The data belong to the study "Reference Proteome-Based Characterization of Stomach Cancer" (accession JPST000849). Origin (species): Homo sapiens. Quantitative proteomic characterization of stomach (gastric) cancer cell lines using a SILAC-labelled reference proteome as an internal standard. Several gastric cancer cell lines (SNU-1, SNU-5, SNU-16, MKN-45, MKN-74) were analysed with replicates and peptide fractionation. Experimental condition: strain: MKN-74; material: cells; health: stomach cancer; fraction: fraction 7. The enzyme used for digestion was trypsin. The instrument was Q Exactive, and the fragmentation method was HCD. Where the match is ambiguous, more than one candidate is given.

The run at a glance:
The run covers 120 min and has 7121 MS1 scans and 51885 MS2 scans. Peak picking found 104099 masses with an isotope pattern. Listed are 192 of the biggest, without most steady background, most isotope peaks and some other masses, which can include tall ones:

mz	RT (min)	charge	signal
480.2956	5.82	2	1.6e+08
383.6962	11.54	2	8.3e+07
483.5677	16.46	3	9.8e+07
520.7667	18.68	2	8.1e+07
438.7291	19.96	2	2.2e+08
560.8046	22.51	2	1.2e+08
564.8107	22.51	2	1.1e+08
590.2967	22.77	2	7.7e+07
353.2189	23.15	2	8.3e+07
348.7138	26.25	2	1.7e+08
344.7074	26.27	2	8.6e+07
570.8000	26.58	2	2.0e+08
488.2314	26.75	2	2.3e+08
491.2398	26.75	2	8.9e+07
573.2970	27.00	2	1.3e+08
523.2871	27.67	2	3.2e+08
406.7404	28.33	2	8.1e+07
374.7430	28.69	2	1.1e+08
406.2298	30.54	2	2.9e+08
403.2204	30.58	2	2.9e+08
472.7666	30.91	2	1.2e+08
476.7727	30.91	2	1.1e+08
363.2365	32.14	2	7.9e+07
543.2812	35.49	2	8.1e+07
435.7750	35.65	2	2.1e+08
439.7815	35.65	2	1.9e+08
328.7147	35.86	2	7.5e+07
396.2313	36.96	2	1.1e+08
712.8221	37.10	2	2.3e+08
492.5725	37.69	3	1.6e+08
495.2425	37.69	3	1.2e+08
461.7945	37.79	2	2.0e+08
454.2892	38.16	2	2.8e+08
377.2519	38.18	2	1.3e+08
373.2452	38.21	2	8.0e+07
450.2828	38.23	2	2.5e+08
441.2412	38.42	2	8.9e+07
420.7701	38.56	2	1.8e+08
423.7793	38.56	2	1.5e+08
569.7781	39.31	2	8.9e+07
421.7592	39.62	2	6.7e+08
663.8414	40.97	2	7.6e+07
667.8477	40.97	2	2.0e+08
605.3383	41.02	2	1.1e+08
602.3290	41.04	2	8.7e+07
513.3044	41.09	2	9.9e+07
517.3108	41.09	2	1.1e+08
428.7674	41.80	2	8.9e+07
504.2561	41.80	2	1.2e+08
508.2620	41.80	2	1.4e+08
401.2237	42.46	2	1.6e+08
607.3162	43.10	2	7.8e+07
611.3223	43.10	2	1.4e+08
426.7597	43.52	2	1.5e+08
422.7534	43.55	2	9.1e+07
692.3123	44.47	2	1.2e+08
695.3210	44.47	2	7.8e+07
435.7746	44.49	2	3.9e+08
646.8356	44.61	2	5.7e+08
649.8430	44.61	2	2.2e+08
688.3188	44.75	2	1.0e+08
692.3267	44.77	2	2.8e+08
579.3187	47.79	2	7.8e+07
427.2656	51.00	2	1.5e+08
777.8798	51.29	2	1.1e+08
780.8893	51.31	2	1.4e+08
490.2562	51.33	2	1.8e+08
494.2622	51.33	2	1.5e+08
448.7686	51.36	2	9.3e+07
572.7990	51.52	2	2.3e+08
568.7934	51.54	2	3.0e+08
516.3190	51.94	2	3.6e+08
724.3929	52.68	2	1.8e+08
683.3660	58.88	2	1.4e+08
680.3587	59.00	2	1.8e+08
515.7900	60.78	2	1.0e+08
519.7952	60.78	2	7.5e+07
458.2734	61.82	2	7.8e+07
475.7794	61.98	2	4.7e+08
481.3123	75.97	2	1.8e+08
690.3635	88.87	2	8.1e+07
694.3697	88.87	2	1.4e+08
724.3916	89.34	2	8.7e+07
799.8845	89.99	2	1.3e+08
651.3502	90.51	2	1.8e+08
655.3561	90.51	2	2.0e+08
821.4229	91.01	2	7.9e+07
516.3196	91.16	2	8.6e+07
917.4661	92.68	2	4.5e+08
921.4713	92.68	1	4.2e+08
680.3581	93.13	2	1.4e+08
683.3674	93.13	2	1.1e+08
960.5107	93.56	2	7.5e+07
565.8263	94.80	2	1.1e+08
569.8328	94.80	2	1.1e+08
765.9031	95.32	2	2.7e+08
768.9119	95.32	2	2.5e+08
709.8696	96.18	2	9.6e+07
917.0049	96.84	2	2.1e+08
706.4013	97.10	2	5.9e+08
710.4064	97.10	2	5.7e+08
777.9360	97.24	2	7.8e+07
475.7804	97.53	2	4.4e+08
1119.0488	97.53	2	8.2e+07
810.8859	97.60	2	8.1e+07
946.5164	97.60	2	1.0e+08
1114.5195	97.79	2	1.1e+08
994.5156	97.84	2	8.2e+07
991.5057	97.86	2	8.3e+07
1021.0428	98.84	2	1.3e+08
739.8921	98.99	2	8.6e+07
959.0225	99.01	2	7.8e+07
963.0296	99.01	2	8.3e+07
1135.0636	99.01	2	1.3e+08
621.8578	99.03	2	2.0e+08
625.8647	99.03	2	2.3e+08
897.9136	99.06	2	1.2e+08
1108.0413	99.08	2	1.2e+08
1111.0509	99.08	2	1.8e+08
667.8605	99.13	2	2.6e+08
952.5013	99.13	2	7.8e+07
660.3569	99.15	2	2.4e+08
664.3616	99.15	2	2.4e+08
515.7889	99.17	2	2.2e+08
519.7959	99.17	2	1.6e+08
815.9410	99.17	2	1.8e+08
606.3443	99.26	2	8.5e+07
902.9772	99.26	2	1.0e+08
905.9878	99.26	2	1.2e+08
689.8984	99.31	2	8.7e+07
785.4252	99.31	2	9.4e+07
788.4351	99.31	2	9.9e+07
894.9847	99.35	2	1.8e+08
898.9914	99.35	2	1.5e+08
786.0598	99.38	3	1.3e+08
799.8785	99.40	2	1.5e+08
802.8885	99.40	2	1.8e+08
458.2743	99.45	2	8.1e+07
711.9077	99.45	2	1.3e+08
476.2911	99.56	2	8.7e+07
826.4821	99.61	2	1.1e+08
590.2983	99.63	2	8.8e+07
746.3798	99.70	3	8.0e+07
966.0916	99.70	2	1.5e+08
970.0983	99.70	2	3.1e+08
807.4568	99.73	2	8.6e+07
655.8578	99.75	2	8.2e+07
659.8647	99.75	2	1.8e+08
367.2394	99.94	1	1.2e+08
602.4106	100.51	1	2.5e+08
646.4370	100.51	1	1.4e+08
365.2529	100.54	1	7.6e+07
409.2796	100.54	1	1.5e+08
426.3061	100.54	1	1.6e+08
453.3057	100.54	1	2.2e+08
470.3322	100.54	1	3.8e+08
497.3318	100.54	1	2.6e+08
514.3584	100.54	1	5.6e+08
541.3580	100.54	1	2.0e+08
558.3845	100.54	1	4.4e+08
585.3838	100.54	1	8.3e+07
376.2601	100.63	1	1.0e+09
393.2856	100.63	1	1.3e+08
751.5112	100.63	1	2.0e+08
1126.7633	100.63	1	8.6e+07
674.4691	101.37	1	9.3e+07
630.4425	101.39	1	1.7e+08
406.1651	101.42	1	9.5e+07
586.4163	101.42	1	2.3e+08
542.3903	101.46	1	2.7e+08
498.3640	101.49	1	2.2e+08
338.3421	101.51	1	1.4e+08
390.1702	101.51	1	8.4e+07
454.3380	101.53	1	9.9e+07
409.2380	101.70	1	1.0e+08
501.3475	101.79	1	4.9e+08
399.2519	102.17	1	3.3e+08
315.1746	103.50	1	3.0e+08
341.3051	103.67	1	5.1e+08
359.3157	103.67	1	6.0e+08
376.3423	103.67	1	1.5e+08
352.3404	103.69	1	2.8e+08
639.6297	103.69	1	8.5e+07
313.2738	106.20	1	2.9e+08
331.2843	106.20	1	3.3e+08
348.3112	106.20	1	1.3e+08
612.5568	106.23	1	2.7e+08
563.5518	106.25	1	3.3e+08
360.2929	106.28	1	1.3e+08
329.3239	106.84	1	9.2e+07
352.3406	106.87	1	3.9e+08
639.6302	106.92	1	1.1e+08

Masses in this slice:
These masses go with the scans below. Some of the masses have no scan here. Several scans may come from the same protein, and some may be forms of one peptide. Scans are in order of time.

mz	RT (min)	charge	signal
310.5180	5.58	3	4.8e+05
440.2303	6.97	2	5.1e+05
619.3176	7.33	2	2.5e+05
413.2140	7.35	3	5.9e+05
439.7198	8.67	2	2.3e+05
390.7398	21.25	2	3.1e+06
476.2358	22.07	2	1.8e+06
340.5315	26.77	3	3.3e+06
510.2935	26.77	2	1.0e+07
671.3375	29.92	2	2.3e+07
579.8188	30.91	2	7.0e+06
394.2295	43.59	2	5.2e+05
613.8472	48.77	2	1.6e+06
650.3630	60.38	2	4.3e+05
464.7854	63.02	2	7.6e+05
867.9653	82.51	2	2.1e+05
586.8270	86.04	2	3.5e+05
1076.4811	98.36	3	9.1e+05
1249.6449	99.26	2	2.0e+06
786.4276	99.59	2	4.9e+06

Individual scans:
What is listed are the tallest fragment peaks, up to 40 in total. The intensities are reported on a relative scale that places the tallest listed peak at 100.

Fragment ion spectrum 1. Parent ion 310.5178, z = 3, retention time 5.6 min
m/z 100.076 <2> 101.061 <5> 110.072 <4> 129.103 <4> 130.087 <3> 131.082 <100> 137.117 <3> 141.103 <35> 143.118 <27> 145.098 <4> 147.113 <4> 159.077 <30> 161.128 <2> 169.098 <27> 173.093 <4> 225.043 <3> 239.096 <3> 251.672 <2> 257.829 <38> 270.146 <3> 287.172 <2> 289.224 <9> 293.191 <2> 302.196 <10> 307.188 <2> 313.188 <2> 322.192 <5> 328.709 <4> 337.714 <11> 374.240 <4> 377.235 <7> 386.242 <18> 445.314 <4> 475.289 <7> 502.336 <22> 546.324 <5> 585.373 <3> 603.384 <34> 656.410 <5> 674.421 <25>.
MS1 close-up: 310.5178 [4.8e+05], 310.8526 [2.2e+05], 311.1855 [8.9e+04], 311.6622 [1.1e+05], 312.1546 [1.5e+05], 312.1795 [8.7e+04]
ID: APSATGK(+8)GPK(+8), 99%
From: MAP kinase-activating death domain protein (MADD, Q8WXG6)
Peak assignments:
m/z 100.076 <2>[unknown] 101.061 <5>[unknown] 110.072 <4>[unknown] 129.103 <4>[unknown] 130.087 <3>[unknown] 131.082 <100>[unknown] 137.117 <3>[y1-H2O] 141.103 <35>[a2] 143.118 <27>[unknown] 145.098 <4>[unknown] 147.113 <4>[unknown] 159.077 <30>[unknown] 161.128 <2>[unknown] 169.098 <27>[b2] 173.093 <4>[unknown] 225.043 <3>[unknown] 239.096 <3>[unknown] 251.672 <2>[y5 2+] 257.829 <38>[unknown] 270.146 <3>[unknown] 287.172 <2>[unknown] 289.224 <9>[unknown] 293.191 <2>[y6-H2O 2+] 302.196 <10>[y6 2+] 307.188 <2>[unknown] 313.188 <2>[unknown] 322.192 <5>[unknown] 328.709 <4>[y7-H2O 2+] 337.714 <11>[y7 2+] 374.240 <4>[unknown] 377.235 <7>[unknown] 386.242 <18>[unknown] 445.314 <4>[y4] 475.289 <7>[unknown] 502.336 <22>[y5] 546.324 <5>[unknown] 585.373 <3>[y6-H2O] 603.384 <34>[y6] 656.410 <5>[y7-H2O] 674.421 <25>[y7].

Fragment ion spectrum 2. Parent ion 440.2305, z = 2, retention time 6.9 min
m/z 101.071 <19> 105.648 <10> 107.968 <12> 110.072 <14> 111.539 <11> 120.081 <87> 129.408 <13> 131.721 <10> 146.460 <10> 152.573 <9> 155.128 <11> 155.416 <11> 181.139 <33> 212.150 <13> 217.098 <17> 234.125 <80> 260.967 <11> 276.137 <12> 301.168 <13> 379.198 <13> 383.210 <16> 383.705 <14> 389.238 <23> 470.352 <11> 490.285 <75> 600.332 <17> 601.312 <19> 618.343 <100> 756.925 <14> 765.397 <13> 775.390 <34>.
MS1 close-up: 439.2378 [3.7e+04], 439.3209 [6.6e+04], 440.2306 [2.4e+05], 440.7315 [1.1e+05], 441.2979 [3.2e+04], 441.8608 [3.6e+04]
ID: NFQTAHR(+6), 99%
From: PC4 and SFRS1-interacting protein (PSIP1, O75475)
Peak assignments:
m/z 101.071 <19>[Q immonium] 105.648 <10>[unknown] 107.968 <12>[unknown] 110.072 <14>[H immonium] 111.539 <11>[unknown] 120.081 <87>[F immonium] 129.408 <13>[unknown] 131.721 <10>[unknown] 146.460 <10>[unknown] 152.573 <9>[unknown] 155.128 <11>[unknown] 155.416 <11>[unknown] 181.139 <33>[y1] 212.150 <13>[unknown] 217.098 <17>[unknown] 234.125 <80>[a2] 260.967 <11>[unknown] 276.137 <12>[internal FQ] 301.168 <13>[y2-NH3] 379.198 <13>[unknown] 383.210 <16>[y6 2+] 383.705 <14>[unknown] 389.238 <23>[y3] 470.352 <11>[unknown] 490.285 <75>[y4] 600.332 <17>[y5-H2O] 601.312 <19>[y5-NH3] 618.343 <100>[y5] 756.925 <14>[unknown] 765.397 <13>[unknown] 775.390 <34>[unknown].

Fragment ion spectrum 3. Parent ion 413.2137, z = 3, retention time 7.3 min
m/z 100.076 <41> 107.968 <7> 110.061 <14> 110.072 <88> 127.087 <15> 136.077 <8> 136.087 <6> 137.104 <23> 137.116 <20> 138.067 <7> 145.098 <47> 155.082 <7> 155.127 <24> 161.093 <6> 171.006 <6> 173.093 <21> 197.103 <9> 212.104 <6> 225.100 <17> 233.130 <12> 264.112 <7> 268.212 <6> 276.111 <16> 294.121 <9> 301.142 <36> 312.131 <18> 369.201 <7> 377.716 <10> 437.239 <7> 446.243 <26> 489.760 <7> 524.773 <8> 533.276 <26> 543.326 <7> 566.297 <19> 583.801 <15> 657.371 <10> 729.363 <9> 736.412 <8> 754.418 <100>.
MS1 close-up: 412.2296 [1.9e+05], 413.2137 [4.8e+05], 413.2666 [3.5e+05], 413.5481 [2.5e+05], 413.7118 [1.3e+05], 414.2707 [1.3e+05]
ID: ATSSHPNSTSLK(+8), 99%
From: E3 ubiquitin/ISG15 ligase TRIM25 (TRIM25, Q14258)
Peak assignments:
m/z 100.076 <41>[unknown] 107.968 <7>[unknown] 110.061 <14>[unknown] 110.072 <88>[H immonium] 127.087 <15>[unknown] 136.077 <8>[unknown] 136.087 <6>[unknown] 137.104 <23>[unknown] 137.116 <20>[y1-H2O] 138.067 <7>[unknown] 145.098 <47>[a2] 155.082 <7>[b2-H2O] 155.127 <24>[y1] 161.093 <6>[unknown] 171.006 <6>[unknown] 173.093 <21>[b2] 197.103 <9>[internal SH-CO] 212.104 <6>[internal PN] 225.100 <17>[internal SH] 233.130 <12>[unknown] 264.112 <7>[unknown] 268.212 <6>[y2] 276.111 <16>[unknown] 294.121 <9>[internal SSH-H2O] 301.142 <36>[unknown] 312.131 <18>[internal SSH] 369.201 <7>[y7-NH3 2+] 377.716 <10>[y7 2+] 437.239 <7>[y8-H2O 2+] 446.243 <26>[y8 2+] 489.760 <7>[y9 2+] 524.773 <8>[unknown] 533.276 <26>[y10 2+] 543.326 <7>[y5] 566.297 <19>[unknown] 583.801 <15>[y11 2+] 657.371 <10>[y6] 729.363 <9>[unknown] 736.412 <8>[y7-H2O] 754.418 <100>[y7].

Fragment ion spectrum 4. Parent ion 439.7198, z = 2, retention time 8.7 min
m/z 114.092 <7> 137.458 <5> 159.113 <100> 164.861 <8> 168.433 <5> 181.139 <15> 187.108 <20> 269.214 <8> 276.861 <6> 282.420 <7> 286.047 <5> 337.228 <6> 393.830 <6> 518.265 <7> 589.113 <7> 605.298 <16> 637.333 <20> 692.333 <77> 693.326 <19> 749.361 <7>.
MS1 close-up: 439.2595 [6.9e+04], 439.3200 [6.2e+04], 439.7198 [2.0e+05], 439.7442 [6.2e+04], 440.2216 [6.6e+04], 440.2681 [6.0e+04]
ID: SVSSSSYR(+6), 99%
From: Vimentin (VIM, P08670)
Peak assignments:
m/z 114.092 <7>[unknown] 137.458 <5>[unknown] 159.113 <100>[a2] 164.861 <8>[unknown] 168.433 <5>[unknown] 181.139 <15>[y1] 187.108 <20>[b2] 269.214 <8>[unknown] 276.861 <6>[unknown] 282.420 <7>[unknown] 286.047 <5>[unknown] 337.228 <6>[unknown] 393.830 <6>[unknown] 518.265 <7>[y4] 589.113 <7>[unknown] 605.298 <16>[y5] 637.333 <20>[unknown] 692.333 <77>[y6] 693.326 <19>[unknown] 749.361 <7>[unknown].

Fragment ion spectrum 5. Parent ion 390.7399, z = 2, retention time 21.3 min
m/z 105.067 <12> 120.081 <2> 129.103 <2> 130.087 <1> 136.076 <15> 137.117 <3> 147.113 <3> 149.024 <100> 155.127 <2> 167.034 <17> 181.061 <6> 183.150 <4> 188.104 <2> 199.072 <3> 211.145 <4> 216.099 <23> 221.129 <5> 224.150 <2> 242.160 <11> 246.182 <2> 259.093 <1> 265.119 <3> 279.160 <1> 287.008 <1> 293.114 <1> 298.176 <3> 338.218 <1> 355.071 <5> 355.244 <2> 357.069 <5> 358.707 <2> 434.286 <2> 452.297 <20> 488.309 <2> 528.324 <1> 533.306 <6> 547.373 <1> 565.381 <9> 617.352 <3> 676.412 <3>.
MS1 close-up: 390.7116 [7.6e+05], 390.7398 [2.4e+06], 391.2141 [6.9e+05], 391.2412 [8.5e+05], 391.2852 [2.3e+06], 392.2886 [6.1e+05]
ID: SQIPLSK(+8), 99%
From: X-ray repair cross-complementing protein 5 (XRCC5, P13010)
Peak assignments:
m/z 105.067 <12>[unknown] 120.081 <2>[unknown] 129.103 <2>[unknown] 130.087 <1>[unknown] 136.076 <15>[unknown] 137.117 <3>[y1-H2O] 147.113 <3>[unknown] 149.024 <100>[unknown] 155.127 <2>[y1] 167.034 <17>[unknown] 181.061 <6>[unknown] 183.150 <4>[unknown] 188.104 <2>[a2] 199.072 <3>[b2-NH3] 211.145 <4>[unknown] 216.099 <23>[b2] 221.129 <5>[unknown] 224.150 <2>[y2-H2O] 242.160 <11>[y2] 246.182 <2>[unknown] 259.093 <1>[unknown] 265.119 <3>[unknown] 279.160 <1>[unknown] 287.008 <1>[unknown] 293.114 <1>[unknown] 298.176 <3>[internal PLS] 338.218 <1>[y3-NH3] 355.071 <5>[unknown] 355.244 <2>[y3] 357.069 <5>[unknown] 358.707 <2>[unknown] 434.286 <2>[y4-H2O] 452.297 <20>[y4] 488.309 <2>[unknown] 528.324 <1>[unknown] 533.306 <6>[unknown] 547.373 <1>[y5-H2O] 565.381 <9>[y5] 617.352 <3>[unknown] 676.412 <3>[y6-NH3].

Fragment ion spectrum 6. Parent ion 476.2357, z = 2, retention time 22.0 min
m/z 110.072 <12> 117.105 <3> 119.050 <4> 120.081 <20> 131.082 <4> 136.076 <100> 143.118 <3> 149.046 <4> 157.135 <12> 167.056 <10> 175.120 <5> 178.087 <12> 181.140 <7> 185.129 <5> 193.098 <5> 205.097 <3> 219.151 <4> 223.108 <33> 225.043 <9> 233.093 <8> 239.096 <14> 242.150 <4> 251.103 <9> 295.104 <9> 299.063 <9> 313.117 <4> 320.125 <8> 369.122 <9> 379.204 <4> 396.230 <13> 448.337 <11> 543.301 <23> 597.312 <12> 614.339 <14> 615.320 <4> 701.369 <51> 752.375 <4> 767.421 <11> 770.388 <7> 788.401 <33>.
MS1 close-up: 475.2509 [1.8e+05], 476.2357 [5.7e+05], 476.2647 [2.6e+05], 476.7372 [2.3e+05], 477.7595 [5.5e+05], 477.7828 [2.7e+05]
ID: YSSAFTNR(+6), 99%
From: Dolichyl-diphosphooligosaccharide--protein glycosyltransferase subunit MAGT1 (MAGT1, Q9H0U3)
Peak assignments:
m/z 110.072 <12>[unknown] 117.105 <3>[unknown] 119.050 <4>[unknown] 120.081 <20>[F immonium] 131.082 <4>[unknown] 136.076 <100>[Y immonium] 143.118 <3>[unknown] 149.046 <4>[unknown] 157.135 <12>[unknown] 167.056 <10>[unknown] 175.120 <5>[unknown] 178.087 <12>[unknown] 181.140 <7>[y1] 185.129 <5>[unknown] 193.098 <5>[unknown] 205.097 <3>[unknown] 219.151 <4>[unknown] 223.108 <33>[a2] 225.043 <9>[unknown] 233.093 <8>[b2-H2O] 239.096 <14>[unknown] 242.150 <4>[unknown] 251.103 <9>[b2] 295.104 <9>[unknown] 299.063 <9>[unknown] 313.117 <4>[unknown] 320.125 <8>[b3-H2O] 369.122 <9>[unknown] 379.204 <4>[y3-NH3] 396.230 <13>[y3] 448.337 <11>[unknown] 543.301 <23>[y4] 597.312 <12>[y5-NH3] 614.339 <14>[y5] 615.320 <4>[unknown] 701.369 <51>[y6] 752.375 <4>[unknown] 767.421 <11>[unknown] 770.388 <7>[y7-H2O] 788.401 <33>[y7].

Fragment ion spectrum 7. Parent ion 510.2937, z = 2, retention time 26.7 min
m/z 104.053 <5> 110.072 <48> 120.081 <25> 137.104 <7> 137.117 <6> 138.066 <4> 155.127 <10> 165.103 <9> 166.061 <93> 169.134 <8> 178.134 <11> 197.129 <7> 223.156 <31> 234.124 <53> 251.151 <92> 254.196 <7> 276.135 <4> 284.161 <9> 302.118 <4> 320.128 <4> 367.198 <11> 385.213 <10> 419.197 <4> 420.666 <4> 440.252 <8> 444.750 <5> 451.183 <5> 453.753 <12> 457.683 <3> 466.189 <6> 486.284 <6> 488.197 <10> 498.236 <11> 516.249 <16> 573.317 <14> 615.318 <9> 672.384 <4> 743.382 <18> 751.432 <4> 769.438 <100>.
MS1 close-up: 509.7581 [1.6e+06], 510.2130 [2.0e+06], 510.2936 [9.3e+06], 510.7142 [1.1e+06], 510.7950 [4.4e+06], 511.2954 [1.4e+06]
ID: IHPVSTMVK(+8), 99%
From: L-lactate dehydrogenase B chain (LDHB, P07195)
Peak assignments:
m/z 104.053 <5>[M immonium] 110.072 <48>[H immonium] 120.081 <25>[unknown] 137.104 <7>[unknown] 137.117 <6>[y1-H2O] 138.066 <4>[unknown] 155.127 <10>[y1] 165.103 <9>[unknown] 166.061 <93>[unknown] 169.134 <8>[internal PV-CO] 178.134 <11>[unknown] 197.129 <7>[internal PV] 223.156 <31>[a2] 234.124 <53>[unknown] 251.151 <92>[b2] 254.196 <7>[y2] 276.135 <4>[unknown] 284.161 <9>[internal PVS] 302.118 <4>[internal STM-H2O] 320.128 <4>[internal STM] 367.198 <11>[unknown] 385.213 <10>[unknown] 419.197 <4>[internal VSTM] 420.666 <4>[unknown] 440.252 <8>[unknown] 444.750 <5>[y8-H2O 2+] 451.183 <5>[unknown] 453.753 <12>[y8 2+] 457.683 <3>[unknown] 466.189 <6>[unknown] 486.284 <6>[y4] 488.197 <10>[unknown] 498.236 <11>[unknown] 516.249 <16>[internal PVSTM] 573.317 <14>[y5] 615.318 <9>[internal PVSTMV] 672.384 <4>[y6] 743.382 <18>[unknown] 751.432 <4>[y7-H2O] 769.438 <100>[y7].

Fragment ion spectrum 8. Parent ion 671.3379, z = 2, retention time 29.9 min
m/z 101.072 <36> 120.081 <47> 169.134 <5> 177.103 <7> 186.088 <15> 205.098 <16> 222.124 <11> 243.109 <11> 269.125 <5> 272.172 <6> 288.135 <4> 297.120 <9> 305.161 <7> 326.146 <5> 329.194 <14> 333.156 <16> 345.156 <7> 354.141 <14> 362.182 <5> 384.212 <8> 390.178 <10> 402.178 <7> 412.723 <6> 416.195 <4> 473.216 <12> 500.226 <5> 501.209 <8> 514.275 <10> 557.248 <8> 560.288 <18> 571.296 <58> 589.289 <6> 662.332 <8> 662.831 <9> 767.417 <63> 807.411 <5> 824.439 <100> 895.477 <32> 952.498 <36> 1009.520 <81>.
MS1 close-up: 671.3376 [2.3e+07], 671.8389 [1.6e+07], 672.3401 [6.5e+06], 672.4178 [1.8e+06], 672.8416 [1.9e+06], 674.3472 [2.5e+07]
ID: FGQGGAGPVGGQGPR, 99%
From: Splicing factor, proline- and glutamine-rich (SFPQ, P23246)
Peak assignments:
m/z 101.072 <36>[Q immonium] 120.081 <47>[F immonium] 169.134 <5>[unknown] 177.103 <7>[a2] 186.088 <15>[internal GQ] 205.098 <16>[b2] 222.124 <11>[unknown] 243.109 <11>[internal GQG] 269.125 <5>[unknown] 272.172 <6>[y2] 288.135 <4>[unknown] 297.120 <9>[unknown] 305.161 <7>[a3] 326.146 <5>[unknown] 329.194 <14>[y3] 333.156 <16>[b3] 345.156 <7>[unknown] 354.141 <14>[unknown] 362.182 <5>[a4] 384.212 <8>[y8 2+] 390.178 <10>[b4] 402.178 <7>[unknown] 412.723 <6>[y9 2+] 416.195 <4>[unknown] 473.216 <12>[unknown] 500.226 <5>[b6-H2O] 501.209 <8>[b6-NH3] 514.275 <10>[y5] 557.248 <8>[b7-H2O] 560.288 <18>[unknown] 571.296 <58>[y6] 589.289 <6>[y14-NH3 2+] 662.332 <8>[precursor-H2O 2+] 662.831 <9>[precursor-NH3 2+] 767.417 <63>[y8] 807.411 <5>[y9-NH3] 824.439 <100>[y9] 895.477 <32>[y10] 952.498 <36>[y11] 1009.520 <81>[y12].

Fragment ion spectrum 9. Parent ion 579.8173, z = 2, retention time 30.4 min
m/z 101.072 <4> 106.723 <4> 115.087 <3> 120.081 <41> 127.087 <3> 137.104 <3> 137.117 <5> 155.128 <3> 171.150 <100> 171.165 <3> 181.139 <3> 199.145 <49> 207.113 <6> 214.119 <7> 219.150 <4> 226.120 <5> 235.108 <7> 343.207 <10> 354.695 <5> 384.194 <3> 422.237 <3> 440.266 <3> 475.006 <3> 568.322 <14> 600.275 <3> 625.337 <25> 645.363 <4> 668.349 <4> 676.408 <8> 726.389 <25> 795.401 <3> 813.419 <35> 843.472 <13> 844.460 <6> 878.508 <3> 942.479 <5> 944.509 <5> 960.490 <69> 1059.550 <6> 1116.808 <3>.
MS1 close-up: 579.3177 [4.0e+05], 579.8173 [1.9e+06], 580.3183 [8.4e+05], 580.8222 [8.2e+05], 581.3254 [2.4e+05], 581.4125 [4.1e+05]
ID: VVFSTGPQSTK(+8), 99%
From: Protein arginine N-methyltransferase 3 (PRMT3, O60678)
Peak assignments:
m/z 101.072 <4>[Q immonium] 106.723 <4>[unknown] 115.087 <3>[unknown] 120.081 <41>[F immonium] 127.087 <3>[unknown] 137.104 <3>[unknown] 137.117 <5>[y1-H2O] 155.128 <3>[y1] 171.150 <100>[a2] 171.165 <3>[unknown] 181.139 <3>[unknown] 199.145 <49>[b2] 207.113 <6>[internal FS-CO] 214.119 <7>[unknown] 219.150 <4>[unknown] 226.120 <5>[internal PQ] 235.108 <7>[internal FS] 343.207 <10>[y3] 354.695 <5>[y7-H2O 2+] 384.194 <3>[unknown] 422.237 <3>[unknown] 440.266 <3>[unknown] 475.006 <3>[unknown] 568.322 <14>[y5] 600.275 <3>[unknown] 625.337 <25>[y6] 645.363 <4>[unknown] 668.349 <4>[unknown] 676.408 <8>[unknown] 726.389 <25>[y7] 795.401 <3>[y8-H2O] 813.419 <35>[y8] 843.472 <13>[unknown] 844.460 <6>[unknown] 878.508 <3>[unknown] 942.479 <5>[y9-H2O] 944.509 <5>[unknown] 960.490 <69>[y9] 1059.550 <6>[y10] 1116.808 <3>[unknown].

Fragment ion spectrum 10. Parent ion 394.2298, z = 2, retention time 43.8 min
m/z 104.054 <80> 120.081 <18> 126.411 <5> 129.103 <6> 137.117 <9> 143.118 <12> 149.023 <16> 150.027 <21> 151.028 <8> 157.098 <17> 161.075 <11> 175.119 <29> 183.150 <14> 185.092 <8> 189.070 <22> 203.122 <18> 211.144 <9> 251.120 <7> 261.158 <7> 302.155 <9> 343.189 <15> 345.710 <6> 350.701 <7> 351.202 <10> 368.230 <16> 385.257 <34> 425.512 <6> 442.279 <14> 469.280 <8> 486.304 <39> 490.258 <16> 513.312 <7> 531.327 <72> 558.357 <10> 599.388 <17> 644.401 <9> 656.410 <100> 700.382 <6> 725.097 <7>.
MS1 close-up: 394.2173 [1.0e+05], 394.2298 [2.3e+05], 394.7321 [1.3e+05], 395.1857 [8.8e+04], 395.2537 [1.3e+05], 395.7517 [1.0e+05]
ID: MGITPLR, 95% or MGLTPLR, 5%
The sequence fits with Ile and with Leu.
From: General transcription factor 3C polypeptide 1 (GTF3C1, Q12789) (or a close relative)
Peak assignments, taking the likeliest candidate:
m/z 104.054 <80>[M immonium] 120.081 <18>[unknown] 126.411 <5>[unknown] 129.103 <6>[unknown] 137.117 <9>[unknown] 143.118 <12>[unknown] 149.023 <16>[unknown] 150.027 <21>[unknown] 151.028 <8>[unknown] 157.098 <17>[unknown] 161.075 <11>[a2] 175.119 <29>[y1] 183.150 <14>[internal PL-CO] 185.092 <8>[unknown] 189.070 <22>[b2] 203.122 <18>[unknown] 211.144 <9>[internal PL] 251.120 <7>[unknown] 261.158 <7>[unknown] 302.155 <9>[b3] 343.189 <15>[unknown] 345.710 <6>[unknown] 350.701 <7>[unknown] 351.202 <10>[unknown] 368.230 <16>[y3-NH3] 385.257 <34>[y3] 425.512 <6>[unknown] 442.279 <14>[unknown] 469.280 <8>[y4-NH3] 486.304 <39>[y4] 490.258 <16>[unknown] 513.312 <7>[unknown] 531.327 <72>[unknown] 558.357 <10>[unknown] 599.388 <17>[y5] 644.401 <9>[unknown] 656.410 <100>[y6] 700.382 <6>[unknown] 725.097 <7>[unknown].

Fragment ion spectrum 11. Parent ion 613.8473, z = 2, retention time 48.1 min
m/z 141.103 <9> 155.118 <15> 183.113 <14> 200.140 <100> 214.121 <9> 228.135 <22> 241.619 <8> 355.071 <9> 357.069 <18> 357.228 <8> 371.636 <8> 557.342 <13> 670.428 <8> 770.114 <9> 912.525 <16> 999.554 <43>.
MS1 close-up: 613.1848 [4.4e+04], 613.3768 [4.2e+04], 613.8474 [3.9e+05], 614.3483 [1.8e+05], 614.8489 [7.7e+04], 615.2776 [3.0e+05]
ID: NISNQLSITTK(+8), 99%
From: Secernin-3 (SCRN3, Q0VDG4)
Peak assignments:
m/z 141.103 <9>[unknown] 155.118 <15>[unknown] 183.113 <14>[unknown] 200.140 <100>[a2] 214.121 <9>[unknown] 228.135 <22>[b2] 241.619 <8>[unknown] 355.071 <9>[unknown] 357.069 <18>[unknown] 357.228 <8>[y3] 371.636 <8>[unknown] 557.342 <13>[y5] 670.428 <8>[y6] 770.114 <9>[unknown] 912.525 <16>[y8] 999.554 <43>[y9].

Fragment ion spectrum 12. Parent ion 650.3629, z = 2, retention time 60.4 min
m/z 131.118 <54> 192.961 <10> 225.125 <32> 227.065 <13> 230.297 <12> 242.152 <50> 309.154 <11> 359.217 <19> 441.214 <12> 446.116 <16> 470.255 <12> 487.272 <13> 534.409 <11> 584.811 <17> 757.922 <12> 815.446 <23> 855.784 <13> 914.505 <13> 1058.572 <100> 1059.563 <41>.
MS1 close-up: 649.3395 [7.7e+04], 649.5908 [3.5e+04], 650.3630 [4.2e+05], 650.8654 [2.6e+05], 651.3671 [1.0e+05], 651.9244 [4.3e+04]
ID: LQSGVNTLQGFK(+8), 90%
From: Bromodomain-containing protein 7 (BRD7, Q9NPI1)
Peak assignments:
m/z 131.118 <54>[unknown] 192.961 <10>[unknown] 225.125 <32>[b2-NH3] 227.065 <13>[unknown] 230.297 <12>[unknown] 242.152 <50>[b2] 309.154 <11>[unknown] 359.217 <19>[y3] 441.214 <12>[unknown] 446.116 <16>[unknown] 470.255 <12>[y4-NH3] 487.272 <13>[y4] 534.409 <11>[unknown] 584.811 <17>[y11-H2O 2+] 757.922 <12>[unknown] 815.446 <23>[y7] 855.784 <13>[unknown] 914.505 <13>[y8] 1058.572 <100>[y10] 1059.563 <41>[unknown].

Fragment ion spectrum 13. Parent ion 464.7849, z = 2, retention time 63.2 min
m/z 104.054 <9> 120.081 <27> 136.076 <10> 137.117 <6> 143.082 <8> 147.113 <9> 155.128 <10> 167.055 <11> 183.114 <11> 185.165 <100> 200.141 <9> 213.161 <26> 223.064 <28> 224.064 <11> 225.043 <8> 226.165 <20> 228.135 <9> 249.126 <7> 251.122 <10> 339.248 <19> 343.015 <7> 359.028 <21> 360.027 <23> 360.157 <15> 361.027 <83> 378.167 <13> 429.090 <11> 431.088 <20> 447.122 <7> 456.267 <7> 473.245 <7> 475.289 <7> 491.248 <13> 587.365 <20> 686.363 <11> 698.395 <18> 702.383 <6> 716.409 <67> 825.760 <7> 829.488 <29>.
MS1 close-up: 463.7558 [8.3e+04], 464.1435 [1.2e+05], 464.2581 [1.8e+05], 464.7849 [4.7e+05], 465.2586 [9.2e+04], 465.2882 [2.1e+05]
ID: VLETFLAK(+8), 99%
From: E3 ubiquitin/ISG15 ligase TRIM25 (TRIM25, Q14258)
Peak assignments:
m/z 104.054 <9>[unknown] 120.081 <27>[F immonium] 136.076 <10>[unknown] 137.117 <6>[y1-H2O] 143.082 <8>[unknown] 147.113 <9>[unknown] 155.128 <10>[y1] 167.055 <11>[unknown] 183.114 <11>[unknown] 185.165 <100>[a2] 200.141 <9>[unknown] 213.161 <26>[b2] 223.064 <28>[unknown] 224.064 <11>[unknown] 225.043 <8>[unknown] 226.165 <20>[y2] 228.135 <9>[unknown] 249.126 <7>[internal TF] 251.122 <10>[unknown] 339.248 <19>[y3] 343.015 <7>[unknown] 359.028 <21>[unknown] 360.027 <23>[unknown] 360.157 <15>[internal ETF-H2O] 361.027 <83>[unknown] 378.167 <13>[internal ETF] 429.090 <11>[unknown] 431.088 <20>[unknown] 447.122 <7>[unknown] 456.267 <7>[precursor-NH3 2+] 473.245 <7>[unknown] 475.289 <7>[unknown] 491.248 <13>[internal LETF] 587.365 <20>[y5] 686.363 <11>[unknown] 698.395 <18>[y6-H2O] 702.383 <6>[unknown] 716.409 <67>[y6] 825.760 <7>[unknown] 829.488 <29>[y7].

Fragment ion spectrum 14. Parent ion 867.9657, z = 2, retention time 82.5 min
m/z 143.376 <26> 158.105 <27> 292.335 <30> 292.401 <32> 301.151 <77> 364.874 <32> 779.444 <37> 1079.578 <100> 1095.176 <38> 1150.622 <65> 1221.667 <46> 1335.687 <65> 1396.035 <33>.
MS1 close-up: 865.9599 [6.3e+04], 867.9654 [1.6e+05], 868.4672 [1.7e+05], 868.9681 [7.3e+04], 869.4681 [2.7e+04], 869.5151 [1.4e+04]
ID: SVNVNAASGGVQNSGIVR(+6), 90%
From: Protein NEDD1 (NEDD1, Q8NHV4)
Peak assignments:
m/z 143.376 <26>[unknown] 158.105 <27>[unknown] 292.335 <30>[unknown] 292.401 <32>[unknown] 301.151 <77>[b3] 364.874 <32>[unknown] 779.444 <37>[y7] 1079.578 <100>[y11] 1095.176 <38>[unknown] 1150.622 <65>[y12] 1221.667 <46>[y13] 1335.687 <65>[y14] 1396.035 <33>[unknown].

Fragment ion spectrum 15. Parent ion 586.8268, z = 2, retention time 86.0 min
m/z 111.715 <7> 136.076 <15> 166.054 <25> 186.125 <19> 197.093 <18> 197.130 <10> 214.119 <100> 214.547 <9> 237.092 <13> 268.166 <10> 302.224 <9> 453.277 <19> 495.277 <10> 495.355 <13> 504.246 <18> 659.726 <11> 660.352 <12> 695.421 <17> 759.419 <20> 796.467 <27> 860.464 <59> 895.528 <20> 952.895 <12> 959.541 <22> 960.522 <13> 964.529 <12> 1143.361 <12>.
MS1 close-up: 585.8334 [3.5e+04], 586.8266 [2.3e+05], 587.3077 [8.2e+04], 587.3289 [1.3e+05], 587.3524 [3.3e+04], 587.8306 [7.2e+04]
ID: VNVTVRPGLAM(ox), 99%
From: D-dopachrome decarboxylase (DDT, P30046) (or a close relative)
Peak assignments:
m/z 111.715 <7>[unknown] 136.076 <15>[unknown] 166.054 <25>[y1] 186.125 <19>[a2] 197.093 <18>[b2-NH3] 197.130 <10>[unknown] 214.119 <100>[b2] 214.547 <9>[unknown] 237.092 <13>[y2] 268.166 <10>[internal PGL] 302.224 <9>[unknown] 453.277 <19>[unknown] 495.277 <10>[unknown] 495.355 <13>[unknown] 504.246 <18>[y5] 659.726 <11>[unknown] 660.352 <12>[y6] 695.421 <17>[y7-CH4SO] 759.419 <20>[y7] 796.467 <27>[y8-CH4SO] 860.464 <59>[y8] 895.528 <20>[unknown] 952.895 <12>[unknown] 959.541 <22>[y9] 960.522 <13>[unknown] 964.529 <12>[unknown] 1143.361 <12>[unknown].

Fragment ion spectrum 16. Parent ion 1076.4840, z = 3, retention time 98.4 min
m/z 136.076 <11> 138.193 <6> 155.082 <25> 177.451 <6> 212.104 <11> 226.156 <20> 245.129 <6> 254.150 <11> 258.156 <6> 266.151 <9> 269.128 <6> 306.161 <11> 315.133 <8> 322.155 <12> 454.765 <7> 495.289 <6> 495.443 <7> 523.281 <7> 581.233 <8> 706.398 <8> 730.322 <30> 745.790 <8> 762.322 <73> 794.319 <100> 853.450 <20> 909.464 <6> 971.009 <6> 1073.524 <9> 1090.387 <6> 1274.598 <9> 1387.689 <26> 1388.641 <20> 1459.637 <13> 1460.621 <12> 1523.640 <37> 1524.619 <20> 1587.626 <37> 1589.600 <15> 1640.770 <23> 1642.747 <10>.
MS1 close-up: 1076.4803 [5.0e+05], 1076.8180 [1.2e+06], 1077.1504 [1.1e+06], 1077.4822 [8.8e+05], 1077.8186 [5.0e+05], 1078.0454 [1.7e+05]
ID: FPPLGGGGGIGYEANPGVPPATMSGSMM(ox)GSDM(ox)R, 45% or FPPLGGGGGIGYEANPGVPPATMSGSM(ox)MGSDM(ox)R, 35% or FPPLGGGGGIGYEANPGVPPATM(ox)SGSMMGSDM(ox)R, 5%
These differ only in where the modification sits.
From: Splicing factor, proline- and glutamine-rich (SFPQ, P23246)
Peak assignments, taking the likeliest candidate:
m/z 136.076 <11>[Y immonium] 138.193 <6>[unknown] 155.082 <25>[unknown] 177.451 <6>[unknown] 212.104 <11>[unknown] 226.156 <20>[unknown] 245.129 <6>[b2] 254.150 <11>[internal PGV] 258.156 <6>[y2-CH4SO] 266.151 <9>[internal PPA] 269.128 <6>[unknown] 306.161 <11>[unknown] 315.133 <8>[unknown] 322.155 <12>[y2] 454.765 <7>[unknown] 495.289 <6>[unknown] 495.443 <7>[unknown] 523.281 <7>[unknown] 581.233 <8>[y5] 706.398 <8>[unknown] 730.322 <30>[unknown] 745.790 <8>[y14 2+] 762.322 <73>[y15-CH4SO 2+] 794.319 <100>[y15 2+] 853.450 <20>[b10] 909.464 <6>[unknown] 971.009 <6>[unknown] 1073.524 <9>[b12] 1090.387 <6>[y10] 1274.598 <9>[unknown] 1387.689 <26>[unknown] 1388.641 <20>[unknown] 1459.637 <13>[unknown] 1460.621 <12>[unknown] 1523.640 <37>[unknown] 1524.619 <20>[unknown] 1587.626 <37>[y15] 1589.600 <15>[unknown] 1640.770 <23>[unknown] 1642.747 <10>[unknown].

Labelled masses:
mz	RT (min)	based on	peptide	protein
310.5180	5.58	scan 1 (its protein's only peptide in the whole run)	APSATGK(+8)GPK(+8)	MADD (rests on one peptide)
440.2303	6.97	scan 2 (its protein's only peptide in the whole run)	NFQTAHR(+6)	PSIP1 (rests on one peptide)
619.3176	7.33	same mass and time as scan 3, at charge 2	ATSSHPNSTSLK(+8)	TRIM25
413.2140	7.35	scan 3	ATSSHPNSTSLK(+8)	TRIM25
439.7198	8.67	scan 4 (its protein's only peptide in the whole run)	SVSSSSYR(+6)	VIM (rests on one peptide)
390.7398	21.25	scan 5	SQIPLSK(+8)	XRCC5
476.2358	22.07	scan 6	YSSAFTNR(+6)	MAGT1
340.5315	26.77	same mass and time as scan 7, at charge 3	IHPVSTMVK(+8)	LDHB
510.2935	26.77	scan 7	IHPVSTMVK(+8)	LDHB
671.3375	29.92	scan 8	FGQGGAGPVGGQGPR	SFPQ
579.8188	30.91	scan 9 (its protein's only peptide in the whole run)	VVFSTGPQSTK(+8)	PRMT3 (rests on one peptide)
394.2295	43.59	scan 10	MGITPLR	GTF3C1 (or a close relative)
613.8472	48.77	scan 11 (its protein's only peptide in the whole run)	NISNQLSITTK(+8)	SCRN3 (rests on one peptide)
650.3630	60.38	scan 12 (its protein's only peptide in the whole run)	LQSGVNTLQGFK(+8)	BRD7 (rests on one peptide)
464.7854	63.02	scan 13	VLETFLAK(+8)	TRIM25
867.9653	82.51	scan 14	SVNVNAASGGVQNSGIVR(+6)	NEDD1
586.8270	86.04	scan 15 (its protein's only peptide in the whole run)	VNVTVRPGLAM(ox)	DDT (or a close relative) (rests on one peptide)
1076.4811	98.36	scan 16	FPPLGGGGGIGYEANPGVPPATMSGSMM(ox)GSDM(ox)R (site uncertain)	SFPQ
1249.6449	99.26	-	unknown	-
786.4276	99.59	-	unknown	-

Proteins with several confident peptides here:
- Scans 3 and 13: 2 peptides of E3 ubiquitin/ISG15 ligase TRIM25 (TRIM25, Q14258). These scans cover residues 426-437 and 440-447 of its 630 residues.
- Scans 8 and 16: 2 peptides of Splicing factor, proline- and glutamine-rich (SFPQ, P23246). These scans cover residues 631-663 and 667-681 of its 707 residues.